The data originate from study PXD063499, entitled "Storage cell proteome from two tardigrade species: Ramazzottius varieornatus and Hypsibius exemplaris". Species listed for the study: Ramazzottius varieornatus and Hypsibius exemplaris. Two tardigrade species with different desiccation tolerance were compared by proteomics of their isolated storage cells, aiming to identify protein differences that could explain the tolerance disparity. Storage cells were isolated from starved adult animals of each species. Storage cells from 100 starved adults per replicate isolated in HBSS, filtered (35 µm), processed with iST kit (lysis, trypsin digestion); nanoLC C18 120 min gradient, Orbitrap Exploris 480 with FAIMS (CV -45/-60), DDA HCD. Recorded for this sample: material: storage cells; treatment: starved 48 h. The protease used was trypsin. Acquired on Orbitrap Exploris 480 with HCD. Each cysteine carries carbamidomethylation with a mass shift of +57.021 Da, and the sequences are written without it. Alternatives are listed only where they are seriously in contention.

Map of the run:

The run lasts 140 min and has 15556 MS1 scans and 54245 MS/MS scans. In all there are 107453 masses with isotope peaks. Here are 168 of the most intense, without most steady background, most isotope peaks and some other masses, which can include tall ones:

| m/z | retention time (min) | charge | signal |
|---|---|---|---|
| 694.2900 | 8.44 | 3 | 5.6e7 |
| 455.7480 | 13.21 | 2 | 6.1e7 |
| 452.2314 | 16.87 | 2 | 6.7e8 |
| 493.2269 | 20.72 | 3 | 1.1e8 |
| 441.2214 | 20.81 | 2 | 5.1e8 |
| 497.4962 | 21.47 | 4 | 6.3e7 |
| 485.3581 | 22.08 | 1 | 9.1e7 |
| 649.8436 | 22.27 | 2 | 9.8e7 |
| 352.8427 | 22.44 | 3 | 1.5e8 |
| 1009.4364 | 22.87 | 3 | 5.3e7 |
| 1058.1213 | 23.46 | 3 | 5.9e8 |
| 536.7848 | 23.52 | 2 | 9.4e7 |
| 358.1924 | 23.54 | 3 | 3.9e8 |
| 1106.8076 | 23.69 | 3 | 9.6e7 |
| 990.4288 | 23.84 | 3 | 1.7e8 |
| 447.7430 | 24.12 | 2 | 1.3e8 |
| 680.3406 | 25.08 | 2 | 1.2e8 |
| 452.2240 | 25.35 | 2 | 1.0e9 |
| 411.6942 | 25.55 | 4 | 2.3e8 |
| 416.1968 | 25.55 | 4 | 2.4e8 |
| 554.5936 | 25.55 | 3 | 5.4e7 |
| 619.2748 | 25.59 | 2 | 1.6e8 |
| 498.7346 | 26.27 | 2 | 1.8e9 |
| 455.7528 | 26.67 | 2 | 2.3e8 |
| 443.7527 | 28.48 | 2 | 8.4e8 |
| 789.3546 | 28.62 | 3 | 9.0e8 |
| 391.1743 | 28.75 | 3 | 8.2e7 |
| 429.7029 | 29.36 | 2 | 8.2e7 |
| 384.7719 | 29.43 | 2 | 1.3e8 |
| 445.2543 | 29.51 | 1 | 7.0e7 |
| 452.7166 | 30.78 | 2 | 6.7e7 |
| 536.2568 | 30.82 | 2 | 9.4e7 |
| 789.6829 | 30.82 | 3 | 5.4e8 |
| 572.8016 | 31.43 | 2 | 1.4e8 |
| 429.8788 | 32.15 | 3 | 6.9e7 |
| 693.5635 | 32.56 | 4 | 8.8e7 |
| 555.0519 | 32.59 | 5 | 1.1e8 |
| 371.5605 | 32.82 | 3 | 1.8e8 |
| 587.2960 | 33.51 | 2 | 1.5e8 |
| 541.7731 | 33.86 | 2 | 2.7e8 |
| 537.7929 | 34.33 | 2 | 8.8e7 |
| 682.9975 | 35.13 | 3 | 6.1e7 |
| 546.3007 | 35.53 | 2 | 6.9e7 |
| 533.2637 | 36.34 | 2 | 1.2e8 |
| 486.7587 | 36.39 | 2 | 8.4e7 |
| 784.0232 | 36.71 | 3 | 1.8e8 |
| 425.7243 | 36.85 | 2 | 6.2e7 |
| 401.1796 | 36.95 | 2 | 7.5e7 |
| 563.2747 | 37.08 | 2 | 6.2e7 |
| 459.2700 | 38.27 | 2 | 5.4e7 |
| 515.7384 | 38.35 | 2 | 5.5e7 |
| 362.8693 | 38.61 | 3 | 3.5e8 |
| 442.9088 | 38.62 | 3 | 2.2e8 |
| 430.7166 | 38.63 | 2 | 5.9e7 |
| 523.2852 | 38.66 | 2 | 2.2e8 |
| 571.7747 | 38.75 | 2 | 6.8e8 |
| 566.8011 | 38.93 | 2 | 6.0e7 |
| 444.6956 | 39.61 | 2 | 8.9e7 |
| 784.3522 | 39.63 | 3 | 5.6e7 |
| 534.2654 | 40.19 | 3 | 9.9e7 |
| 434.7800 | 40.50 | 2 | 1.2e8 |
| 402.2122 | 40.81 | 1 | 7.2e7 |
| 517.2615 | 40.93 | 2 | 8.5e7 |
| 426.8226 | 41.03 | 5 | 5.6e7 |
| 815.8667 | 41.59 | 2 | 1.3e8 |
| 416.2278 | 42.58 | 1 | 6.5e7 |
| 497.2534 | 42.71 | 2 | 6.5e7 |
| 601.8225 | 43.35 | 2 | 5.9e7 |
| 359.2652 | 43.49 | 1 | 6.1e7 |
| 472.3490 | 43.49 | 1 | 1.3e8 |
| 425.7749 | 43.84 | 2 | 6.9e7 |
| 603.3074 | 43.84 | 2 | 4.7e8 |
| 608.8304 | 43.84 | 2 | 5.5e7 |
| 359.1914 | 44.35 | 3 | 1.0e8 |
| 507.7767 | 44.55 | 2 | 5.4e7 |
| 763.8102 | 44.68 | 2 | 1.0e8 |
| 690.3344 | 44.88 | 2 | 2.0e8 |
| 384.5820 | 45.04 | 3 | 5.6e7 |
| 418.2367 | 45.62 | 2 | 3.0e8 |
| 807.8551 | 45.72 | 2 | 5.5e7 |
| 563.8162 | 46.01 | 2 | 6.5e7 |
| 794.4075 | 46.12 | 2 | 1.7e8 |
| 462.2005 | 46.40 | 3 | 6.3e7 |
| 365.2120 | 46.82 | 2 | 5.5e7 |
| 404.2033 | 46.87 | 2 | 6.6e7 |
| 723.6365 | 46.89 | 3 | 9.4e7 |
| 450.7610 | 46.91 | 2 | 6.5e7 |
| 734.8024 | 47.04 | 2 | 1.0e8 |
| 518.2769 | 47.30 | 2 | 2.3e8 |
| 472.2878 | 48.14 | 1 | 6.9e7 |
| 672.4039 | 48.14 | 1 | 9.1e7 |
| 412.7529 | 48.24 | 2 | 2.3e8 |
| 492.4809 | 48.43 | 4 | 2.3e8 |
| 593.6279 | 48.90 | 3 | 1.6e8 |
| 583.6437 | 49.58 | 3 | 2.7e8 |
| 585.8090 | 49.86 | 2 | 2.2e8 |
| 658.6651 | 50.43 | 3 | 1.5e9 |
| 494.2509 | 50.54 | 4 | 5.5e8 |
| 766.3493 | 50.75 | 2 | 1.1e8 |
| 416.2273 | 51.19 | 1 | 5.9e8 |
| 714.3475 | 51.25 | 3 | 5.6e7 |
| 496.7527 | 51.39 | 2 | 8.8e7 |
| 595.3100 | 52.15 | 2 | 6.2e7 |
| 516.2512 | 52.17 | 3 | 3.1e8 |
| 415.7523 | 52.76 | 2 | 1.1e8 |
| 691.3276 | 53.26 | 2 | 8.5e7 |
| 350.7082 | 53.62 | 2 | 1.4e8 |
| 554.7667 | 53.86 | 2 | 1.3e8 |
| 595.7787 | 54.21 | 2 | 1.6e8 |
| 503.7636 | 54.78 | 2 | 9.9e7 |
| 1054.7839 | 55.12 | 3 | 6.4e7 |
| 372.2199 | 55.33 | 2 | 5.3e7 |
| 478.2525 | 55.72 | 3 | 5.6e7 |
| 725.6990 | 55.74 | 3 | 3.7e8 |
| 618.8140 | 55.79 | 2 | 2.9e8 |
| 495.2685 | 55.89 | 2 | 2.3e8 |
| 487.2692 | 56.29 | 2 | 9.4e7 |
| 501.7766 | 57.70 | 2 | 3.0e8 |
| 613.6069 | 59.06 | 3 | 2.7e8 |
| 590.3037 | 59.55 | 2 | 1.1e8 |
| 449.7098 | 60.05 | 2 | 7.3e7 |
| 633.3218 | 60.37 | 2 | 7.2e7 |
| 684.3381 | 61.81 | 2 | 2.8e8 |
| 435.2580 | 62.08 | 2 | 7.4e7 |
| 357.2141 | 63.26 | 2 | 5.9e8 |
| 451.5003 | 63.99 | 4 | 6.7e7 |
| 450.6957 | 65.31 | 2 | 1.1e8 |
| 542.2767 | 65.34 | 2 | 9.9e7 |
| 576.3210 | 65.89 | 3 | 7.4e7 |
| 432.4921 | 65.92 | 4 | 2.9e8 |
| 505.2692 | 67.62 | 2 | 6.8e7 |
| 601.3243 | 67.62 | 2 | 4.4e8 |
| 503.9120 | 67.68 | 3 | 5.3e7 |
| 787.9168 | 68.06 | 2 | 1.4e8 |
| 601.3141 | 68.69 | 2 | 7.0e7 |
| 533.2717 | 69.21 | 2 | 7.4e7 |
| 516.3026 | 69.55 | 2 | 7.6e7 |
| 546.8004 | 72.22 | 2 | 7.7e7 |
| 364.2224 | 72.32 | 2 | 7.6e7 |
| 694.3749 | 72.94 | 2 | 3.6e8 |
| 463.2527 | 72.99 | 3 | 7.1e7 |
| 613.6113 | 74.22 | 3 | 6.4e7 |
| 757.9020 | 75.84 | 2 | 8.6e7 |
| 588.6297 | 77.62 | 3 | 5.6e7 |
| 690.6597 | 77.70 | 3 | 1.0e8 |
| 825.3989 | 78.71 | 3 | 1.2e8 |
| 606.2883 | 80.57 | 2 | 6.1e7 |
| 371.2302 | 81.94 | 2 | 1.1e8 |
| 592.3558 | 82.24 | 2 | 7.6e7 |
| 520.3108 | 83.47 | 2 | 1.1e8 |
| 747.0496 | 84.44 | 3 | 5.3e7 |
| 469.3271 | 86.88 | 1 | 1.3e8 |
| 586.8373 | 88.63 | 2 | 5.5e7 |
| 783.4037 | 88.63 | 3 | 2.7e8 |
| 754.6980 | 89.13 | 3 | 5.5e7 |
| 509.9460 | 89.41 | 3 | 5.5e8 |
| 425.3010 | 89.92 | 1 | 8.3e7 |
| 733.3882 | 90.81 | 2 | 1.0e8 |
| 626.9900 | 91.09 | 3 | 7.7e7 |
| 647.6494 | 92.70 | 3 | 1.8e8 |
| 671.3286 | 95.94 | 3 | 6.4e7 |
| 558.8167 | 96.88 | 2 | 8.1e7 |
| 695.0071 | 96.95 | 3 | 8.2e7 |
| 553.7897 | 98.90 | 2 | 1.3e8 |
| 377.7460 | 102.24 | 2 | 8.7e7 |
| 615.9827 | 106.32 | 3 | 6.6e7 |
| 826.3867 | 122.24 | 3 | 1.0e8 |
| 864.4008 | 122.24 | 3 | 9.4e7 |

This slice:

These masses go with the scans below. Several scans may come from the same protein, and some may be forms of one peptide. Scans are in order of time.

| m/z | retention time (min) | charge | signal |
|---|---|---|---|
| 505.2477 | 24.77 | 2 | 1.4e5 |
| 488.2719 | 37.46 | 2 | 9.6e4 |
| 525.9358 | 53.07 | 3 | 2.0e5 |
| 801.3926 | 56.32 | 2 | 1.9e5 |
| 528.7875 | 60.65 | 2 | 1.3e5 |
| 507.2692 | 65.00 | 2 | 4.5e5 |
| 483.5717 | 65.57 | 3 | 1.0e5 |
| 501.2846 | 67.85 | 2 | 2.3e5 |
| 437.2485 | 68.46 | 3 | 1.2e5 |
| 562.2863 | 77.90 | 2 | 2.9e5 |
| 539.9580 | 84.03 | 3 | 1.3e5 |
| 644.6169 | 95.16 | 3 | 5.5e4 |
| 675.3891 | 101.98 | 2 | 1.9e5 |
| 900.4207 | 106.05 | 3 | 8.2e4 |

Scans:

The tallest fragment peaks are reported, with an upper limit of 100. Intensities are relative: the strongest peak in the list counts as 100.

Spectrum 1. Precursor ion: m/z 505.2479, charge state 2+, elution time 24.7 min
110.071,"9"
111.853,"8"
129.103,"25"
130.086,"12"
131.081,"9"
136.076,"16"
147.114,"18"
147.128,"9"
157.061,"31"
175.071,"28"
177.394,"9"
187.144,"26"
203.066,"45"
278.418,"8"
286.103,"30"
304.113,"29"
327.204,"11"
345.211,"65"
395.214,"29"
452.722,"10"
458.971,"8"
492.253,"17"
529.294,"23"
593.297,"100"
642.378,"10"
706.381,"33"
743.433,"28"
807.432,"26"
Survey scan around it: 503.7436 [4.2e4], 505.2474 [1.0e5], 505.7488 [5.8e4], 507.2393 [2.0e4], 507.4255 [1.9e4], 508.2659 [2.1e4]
Ions assigned:
  593.297 y5
  345.211 y3
  203.066 b2
  706.381 y6
  286.103 b3-18
  395.214 y7-18^2
  304.113 b3
  175.071 a2
  743.433 y7-64
  807.432 y7
  129.103 y1-18
  147.114 y1
  492.253 y4
  130.086 y1-17
  327.204 y3-18
  452.722 y8-18^2
Peptide candidates:
1. SDTITM[Oxidation]PTK (prob. 99%)

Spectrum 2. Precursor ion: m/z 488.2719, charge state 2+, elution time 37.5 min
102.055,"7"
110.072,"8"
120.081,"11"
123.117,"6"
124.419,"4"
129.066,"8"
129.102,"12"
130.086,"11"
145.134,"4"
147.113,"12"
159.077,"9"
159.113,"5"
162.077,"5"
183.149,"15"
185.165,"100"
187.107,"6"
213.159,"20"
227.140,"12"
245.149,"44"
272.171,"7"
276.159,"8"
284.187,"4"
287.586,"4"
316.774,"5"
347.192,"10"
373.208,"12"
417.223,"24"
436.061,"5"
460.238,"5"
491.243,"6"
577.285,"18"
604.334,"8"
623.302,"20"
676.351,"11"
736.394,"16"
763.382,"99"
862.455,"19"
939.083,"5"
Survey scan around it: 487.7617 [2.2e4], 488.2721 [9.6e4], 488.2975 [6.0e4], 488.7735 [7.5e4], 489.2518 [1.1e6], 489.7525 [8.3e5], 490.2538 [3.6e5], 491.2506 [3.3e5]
Ions assigned:
  185.165 a2
  763.382 y7
  213.159 b2
  862.455 y8
  577.285 y5
  129.102 y1-18
  147.113 y1
  130.086 y1-17
  676.351 y6
  347.192 y3
  276.159 y2
  102.055 imm(E)
  187.107 internal VS
  159.113 internal VS-28
Peptide candidates:
1. LVSVTEAEK (prob. 99%)

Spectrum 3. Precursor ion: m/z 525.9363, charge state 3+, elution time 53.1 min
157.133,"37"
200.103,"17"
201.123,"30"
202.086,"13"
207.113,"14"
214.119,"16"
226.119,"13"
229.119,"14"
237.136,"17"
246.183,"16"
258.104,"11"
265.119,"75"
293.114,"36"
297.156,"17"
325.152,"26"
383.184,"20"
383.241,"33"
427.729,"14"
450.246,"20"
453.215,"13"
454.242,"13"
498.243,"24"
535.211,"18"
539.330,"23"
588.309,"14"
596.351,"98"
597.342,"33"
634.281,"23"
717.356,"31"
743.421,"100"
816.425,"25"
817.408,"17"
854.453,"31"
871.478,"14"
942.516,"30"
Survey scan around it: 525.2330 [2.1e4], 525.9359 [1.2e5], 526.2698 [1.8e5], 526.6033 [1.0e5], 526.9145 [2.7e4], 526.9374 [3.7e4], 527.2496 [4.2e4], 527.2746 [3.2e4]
Ions assigned:
  743.421 y7
  596.351 y6
  265.119 a2
  293.114 b2
  383.241 y3
  854.453 y8-17
  942.516 y9
  539.330 y5
  634.281 b6
  535.211 b5
  237.136 internal VH
  200.103 internal AQ
  214.119 internal GGV
  246.183 y2
  871.478 y8
  427.729 y8-17^2
Peptide candidates:
1. YEQGGVAQFGGVHVK (prob. 99%)

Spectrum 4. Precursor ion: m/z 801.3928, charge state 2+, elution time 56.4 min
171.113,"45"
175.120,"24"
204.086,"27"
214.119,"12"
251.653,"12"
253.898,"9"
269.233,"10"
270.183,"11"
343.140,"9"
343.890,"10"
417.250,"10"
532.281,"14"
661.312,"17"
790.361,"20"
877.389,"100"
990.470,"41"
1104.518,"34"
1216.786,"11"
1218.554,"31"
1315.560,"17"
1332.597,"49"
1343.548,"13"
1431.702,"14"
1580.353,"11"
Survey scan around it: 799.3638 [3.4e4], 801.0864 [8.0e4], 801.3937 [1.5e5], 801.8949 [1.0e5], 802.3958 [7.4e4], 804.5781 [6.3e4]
Ions assigned:
  877.389 y7
  1332.597 y11
  171.113 b2
  990.470 y8
  1104.518 y9
  1218.554 y10
  175.120 y1
  790.361 y6
  661.312 y5
  1315.560 y11-17
  532.281 y4
  214.119 internal VN
  270.183 b3
  417.250 y3
Peptide candidates:
1. AVVNNNLSEEDIER (prob. 99%)

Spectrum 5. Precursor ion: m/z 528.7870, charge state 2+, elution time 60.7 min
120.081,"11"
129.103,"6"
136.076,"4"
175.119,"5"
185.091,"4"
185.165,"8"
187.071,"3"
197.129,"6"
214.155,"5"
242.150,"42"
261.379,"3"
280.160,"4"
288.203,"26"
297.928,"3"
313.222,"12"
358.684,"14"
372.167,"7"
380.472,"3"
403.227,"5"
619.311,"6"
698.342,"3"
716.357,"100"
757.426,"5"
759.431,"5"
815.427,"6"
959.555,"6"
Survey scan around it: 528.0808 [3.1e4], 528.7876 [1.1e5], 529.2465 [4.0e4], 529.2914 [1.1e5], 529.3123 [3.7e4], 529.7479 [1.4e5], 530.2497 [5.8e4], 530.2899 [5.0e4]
Ions assigned:
  716.357 y6
  242.150 b3
  288.203 y2
  358.684 y6^2
  197.129 internal VP
  619.311 y5
  815.427 y7
  214.155 a3
  175.119 y1
  403.227 y3
  698.342 y6-18
Peptide candidates:
1. AGLVPTDDIR (prob. 99%)

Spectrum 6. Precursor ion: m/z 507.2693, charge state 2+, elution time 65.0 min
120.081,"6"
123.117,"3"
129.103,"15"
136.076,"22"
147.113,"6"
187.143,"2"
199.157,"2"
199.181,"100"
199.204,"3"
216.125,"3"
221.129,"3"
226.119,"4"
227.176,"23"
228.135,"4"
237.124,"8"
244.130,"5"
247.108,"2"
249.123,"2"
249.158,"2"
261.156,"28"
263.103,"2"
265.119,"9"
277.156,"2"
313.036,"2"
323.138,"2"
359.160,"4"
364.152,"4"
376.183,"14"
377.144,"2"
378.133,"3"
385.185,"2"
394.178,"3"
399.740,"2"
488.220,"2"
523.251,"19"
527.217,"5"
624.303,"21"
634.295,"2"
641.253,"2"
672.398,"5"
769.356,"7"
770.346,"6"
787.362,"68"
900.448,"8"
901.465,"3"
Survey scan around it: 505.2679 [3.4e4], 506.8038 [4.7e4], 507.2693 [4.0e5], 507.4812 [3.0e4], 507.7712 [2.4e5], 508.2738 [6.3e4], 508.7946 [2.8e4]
Ions assigned:
  199.181 a2
  787.362 y6
  261.156 y2
  227.176 b2
  136.076 imm(Y)
  624.303 y5
  523.251 y4
  129.103 y1-18
  376.183 y3
  265.119 internal YT
  237.124 internal YT-28
  900.448 y7
  769.356 y6-18
  147.113 y1
  120.081 imm(F)
  244.130 y2-17
  527.217 internal YTFD
  364.152 internal TFD
  359.160 y3-17
  221.129 internal TF-28
  377.144 internal FDN
  263.103 internal FD
  247.108 internal YT-18
  249.123 internal TF
  277.156 internal IY
  249.158 internal IY-28
Peptide candidates:
1. LIYTFDNK (prob. 99%)

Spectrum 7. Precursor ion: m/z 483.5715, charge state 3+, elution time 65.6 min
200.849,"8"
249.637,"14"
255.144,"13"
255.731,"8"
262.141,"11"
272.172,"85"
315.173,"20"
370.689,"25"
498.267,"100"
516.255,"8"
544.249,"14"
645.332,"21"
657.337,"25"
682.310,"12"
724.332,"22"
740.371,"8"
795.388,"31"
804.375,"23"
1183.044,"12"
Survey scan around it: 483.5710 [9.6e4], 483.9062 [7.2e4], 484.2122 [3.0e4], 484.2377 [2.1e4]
Ions assigned:
  498.267 y4
  272.172 y2
  657.337 b6
  804.375 b7
  645.332 y5
  544.249 b5
  249.637 y4^2
  255.144 y2-17
  740.371 b7-64
  516.255 a5
Peptide candidates:
1. GSVHYLM[Oxidation]FPEPR (prob. 90%)

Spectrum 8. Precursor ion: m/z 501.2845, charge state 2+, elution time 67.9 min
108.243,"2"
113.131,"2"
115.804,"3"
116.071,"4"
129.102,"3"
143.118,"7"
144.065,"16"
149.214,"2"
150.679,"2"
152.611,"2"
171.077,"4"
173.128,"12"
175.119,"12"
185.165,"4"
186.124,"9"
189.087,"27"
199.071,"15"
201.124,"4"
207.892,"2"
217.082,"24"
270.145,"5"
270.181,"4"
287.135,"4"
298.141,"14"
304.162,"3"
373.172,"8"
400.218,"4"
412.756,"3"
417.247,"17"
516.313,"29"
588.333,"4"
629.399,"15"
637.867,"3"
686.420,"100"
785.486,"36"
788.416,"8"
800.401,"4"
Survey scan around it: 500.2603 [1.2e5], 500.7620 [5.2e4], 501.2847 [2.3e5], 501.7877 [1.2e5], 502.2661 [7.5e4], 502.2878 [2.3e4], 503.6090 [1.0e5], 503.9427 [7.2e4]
Ions assigned:
  686.420 y6
  785.486 y7
  516.313 y4
  189.087 a2
  217.082 b2
  417.247 y3
  629.399 y5
  199.071 b2-18
  298.141 b3-18
  175.119 y1
  173.128 internal TV-28
  373.172 b4
  287.135 y2-17
  201.124 internal TV
  400.218 y3-17
  270.181 internal VGL
  304.162 y2
Peptide candidates:
1. DTVGLVIER (prob. 99%)

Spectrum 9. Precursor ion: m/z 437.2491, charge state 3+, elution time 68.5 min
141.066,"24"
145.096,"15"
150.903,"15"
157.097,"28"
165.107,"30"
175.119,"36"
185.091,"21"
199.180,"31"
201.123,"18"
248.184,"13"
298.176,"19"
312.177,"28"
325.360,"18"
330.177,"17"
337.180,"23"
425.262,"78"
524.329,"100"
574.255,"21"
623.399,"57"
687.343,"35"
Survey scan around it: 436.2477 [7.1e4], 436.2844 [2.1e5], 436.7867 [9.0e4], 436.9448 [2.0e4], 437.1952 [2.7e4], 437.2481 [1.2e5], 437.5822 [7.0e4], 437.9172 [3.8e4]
Ions assigned:
  524.329 y4
  425.262 y3
  623.399 y5
  175.119 y1
  687.343 b6
  312.177 y2
  157.097 a2
  574.255 b5
  185.091 b2
  298.176 b3
Peptide candidates:
1. SPLM[Oxidation]EIVVIHR (prob. 99%)

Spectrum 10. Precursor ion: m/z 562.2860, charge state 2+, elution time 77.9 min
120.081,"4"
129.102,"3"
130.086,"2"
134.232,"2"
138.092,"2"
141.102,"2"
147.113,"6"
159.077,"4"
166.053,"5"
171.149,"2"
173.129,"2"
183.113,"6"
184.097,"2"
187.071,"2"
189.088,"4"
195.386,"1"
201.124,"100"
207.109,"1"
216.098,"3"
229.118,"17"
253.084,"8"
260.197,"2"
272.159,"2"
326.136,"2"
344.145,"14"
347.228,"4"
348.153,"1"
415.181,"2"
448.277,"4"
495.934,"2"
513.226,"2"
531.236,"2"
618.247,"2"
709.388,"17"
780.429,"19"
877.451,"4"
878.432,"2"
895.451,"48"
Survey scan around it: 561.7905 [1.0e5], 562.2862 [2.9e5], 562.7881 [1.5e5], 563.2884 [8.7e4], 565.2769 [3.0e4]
Ions assigned:
  201.124 a2
  895.451 y8
  780.429 y7
  709.388 y6
  229.118 b2
  344.145 b3
  147.113 y1
  347.228 y3
  448.277 y4
  120.081 imm(F)
  189.088 internal TS
  159.077 internal DA-28
  129.102 y1-18
  216.098 internal NT
  130.086 y1-17
  878.432 y8-17
  187.071 internal DA
  326.136 b3-18
  415.181 b4
  260.197 y2
Peptide candidates:
1. DLDAFNTSLK (prob. 99%)

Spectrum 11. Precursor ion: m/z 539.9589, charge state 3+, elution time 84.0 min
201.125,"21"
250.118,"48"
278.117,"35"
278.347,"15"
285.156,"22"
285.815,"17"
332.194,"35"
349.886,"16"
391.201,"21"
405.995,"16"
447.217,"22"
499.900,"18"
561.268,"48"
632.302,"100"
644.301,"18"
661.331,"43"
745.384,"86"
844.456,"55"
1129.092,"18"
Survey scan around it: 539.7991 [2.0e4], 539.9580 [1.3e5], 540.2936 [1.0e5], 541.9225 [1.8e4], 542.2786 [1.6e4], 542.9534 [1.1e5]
Ions assigned:
  632.302 y6
  745.384 y7
  844.456 y8
  250.118 a2
  561.268 y5
  661.331 b6
  278.117 b2
  332.194 y3
  447.217 y4
  285.156 internal NGL
  391.201 b3
  644.301 b6-17
Peptide candidates:
1. NYIVNGLVLANDGQK (prob. 99%)

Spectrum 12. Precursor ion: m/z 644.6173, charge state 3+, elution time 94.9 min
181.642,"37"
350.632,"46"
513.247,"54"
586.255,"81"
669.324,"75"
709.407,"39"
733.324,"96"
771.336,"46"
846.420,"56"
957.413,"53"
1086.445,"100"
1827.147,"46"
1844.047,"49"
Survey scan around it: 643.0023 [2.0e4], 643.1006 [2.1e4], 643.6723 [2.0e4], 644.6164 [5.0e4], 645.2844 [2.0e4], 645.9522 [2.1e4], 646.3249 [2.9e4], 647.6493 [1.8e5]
Ions assigned:
  1086.445 b9
  733.324 y5
  586.255 y4
  846.420 y6
  513.247 b4
  957.413 b8
  771.336 b6
Peptide candidates:
1. DFHLEEGEELFYM[Oxidation]EK (prob. 90%)

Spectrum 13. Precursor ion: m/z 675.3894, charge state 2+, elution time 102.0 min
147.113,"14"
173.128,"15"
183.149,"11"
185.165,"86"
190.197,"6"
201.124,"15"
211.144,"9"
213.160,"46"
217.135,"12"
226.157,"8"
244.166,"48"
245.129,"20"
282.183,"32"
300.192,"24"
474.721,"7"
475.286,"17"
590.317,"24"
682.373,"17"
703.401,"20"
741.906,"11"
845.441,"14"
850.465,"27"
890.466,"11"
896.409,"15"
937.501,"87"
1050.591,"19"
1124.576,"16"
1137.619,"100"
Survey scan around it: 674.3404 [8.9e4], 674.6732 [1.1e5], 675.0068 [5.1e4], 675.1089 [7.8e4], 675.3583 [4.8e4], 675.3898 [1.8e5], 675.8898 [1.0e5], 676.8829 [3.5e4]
Ions assigned:
  1137.619 y10
  937.501 y8
  185.165 a2
  213.160 b2
  282.183 b3-18
  850.465 y7
  590.317 y5
  300.192 b3
  703.401 y6
  1050.591 y9
  475.286 y4
  173.128 internal LS-28
  201.124 internal LS
  147.113 y1
Peptide candidates:
1. VLSLSFIDQVTK (prob. 99%)

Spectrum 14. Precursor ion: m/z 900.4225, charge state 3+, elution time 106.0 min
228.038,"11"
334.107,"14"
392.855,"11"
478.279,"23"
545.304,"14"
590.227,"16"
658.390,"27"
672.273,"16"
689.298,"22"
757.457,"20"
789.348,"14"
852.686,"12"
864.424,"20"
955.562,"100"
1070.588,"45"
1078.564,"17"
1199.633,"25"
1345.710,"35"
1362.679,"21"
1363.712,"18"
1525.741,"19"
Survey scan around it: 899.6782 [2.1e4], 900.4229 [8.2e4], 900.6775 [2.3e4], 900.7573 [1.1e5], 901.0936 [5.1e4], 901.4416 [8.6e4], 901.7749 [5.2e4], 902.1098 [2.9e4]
Ions assigned:
  955.562 y8
  1070.588 y9
  658.390 y5
  1199.633 y10
  478.279 y8^2
  689.298 b7
  1362.679 y11
  757.457 y6
  1525.741 y12
  672.273 b7-17
  590.227 b6
  334.107 b3
  545.304 y4
Peptide candidates:
1. DAM[Oxidation]ANAVVGDDVYYEDPTVIQLER (prob. 90%)

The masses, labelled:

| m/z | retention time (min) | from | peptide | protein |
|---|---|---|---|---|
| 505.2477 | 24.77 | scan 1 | SDTITM[Oxidation]PTK | Aromatic amino acid beta-eliminating lyase/threonine aldolase domain-containing protein (A0A1D1UT23) |
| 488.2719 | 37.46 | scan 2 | LVSVTEAEK | Aromatic amino acid beta-eliminating lyase/threonine aldolase domain-containing protein (A0A1D1UT23) |
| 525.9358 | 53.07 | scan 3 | YEQGGVAQFGGVHVK | Aromatic amino acid beta-eliminating lyase/threonine aldolase domain-containing protein (A0A1D1UT23) |
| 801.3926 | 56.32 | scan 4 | AVVNNNLSEEDIER | Aromatic amino acid beta-eliminating lyase/threonine aldolase domain-containing protein (A0A1D1UT23) |
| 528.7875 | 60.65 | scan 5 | AGLVPTDDIR | Isoleucine--tRNA ligase, cytoplasmic (A0A1D1UVF3) |
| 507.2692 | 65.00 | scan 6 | LIYTFDNK | Isoleucine--tRNA ligase, cytoplasmic (A0A1D1UVF3) |
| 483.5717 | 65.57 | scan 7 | GSVHYLM[Oxidation]FPEPR | Isoleucine--tRNA ligase, cytoplasmic (A0A1D1UVF3) |
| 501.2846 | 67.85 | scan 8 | DTVGLVIER | 3-hydroxyanthranilate 3,4-dioxygenase (A0A1D1V8D2) |
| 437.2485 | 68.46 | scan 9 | SPLM[Oxidation]EIVVIHR | Isoleucine--tRNA ligase, cytoplasmic (A0A1D1UVF3) |
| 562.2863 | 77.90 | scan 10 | DLDAFNTSLK | Isoleucine--tRNA ligase, cytoplasmic (A0A1D1UVF3) |
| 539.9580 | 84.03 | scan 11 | NYIVNGLVLANDGQK | Isoleucine--tRNA ligase, cytoplasmic (A0A1D1UVF3) |
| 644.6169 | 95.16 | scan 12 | DFHLEEGEELFYM[Oxidation]EK | 3-hydroxyanthranilate 3,4-dioxygenase (A0A1D1V8D2) |
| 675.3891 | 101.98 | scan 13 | VLSLSFIDQVTK | Aromatic amino acid beta-eliminating lyase/threonine aldolase domain-containing protein (A0A1D1UT23) |
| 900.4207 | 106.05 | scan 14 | DAM[Oxidation]ANAVVGDDVYYEDPTVIQLER | Aromatic amino acid beta-eliminating lyase/threonine aldolase domain-containing protein (A0A1D1UT23) |

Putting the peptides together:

- Scans 1, 2, 3, 4, 13 and 14: 6 peptides of Aromatic amino acid beta-eliminating lyase/threonine aldolase domain-containing protein (RvY_04866-1, A0A1D1UT23). These scans cover residues 64-72, 76-99, 146-160, 205-216, 365-373 and 395-408 of its 422 residues.
- Scans 5, 6, 7, 9, 10 and 11: 6 peptides of Isoleucine--tRNA ligase, cytoplasmic (RvY_05568-1, A0A1D1UVF3). These scans cover residues 24-33, 588-602, 801-812, 847-857, 949-956 and 1006-1015 of its 1094 residues.
- Scans 8 and 12: 2 peptides of 3-hydroxyanthranilate 3,4-dioxygenase (RvY_07463-1, A0A1D1V8D2). These scans cover residues 47-61 and 100-108 of its 312 residues.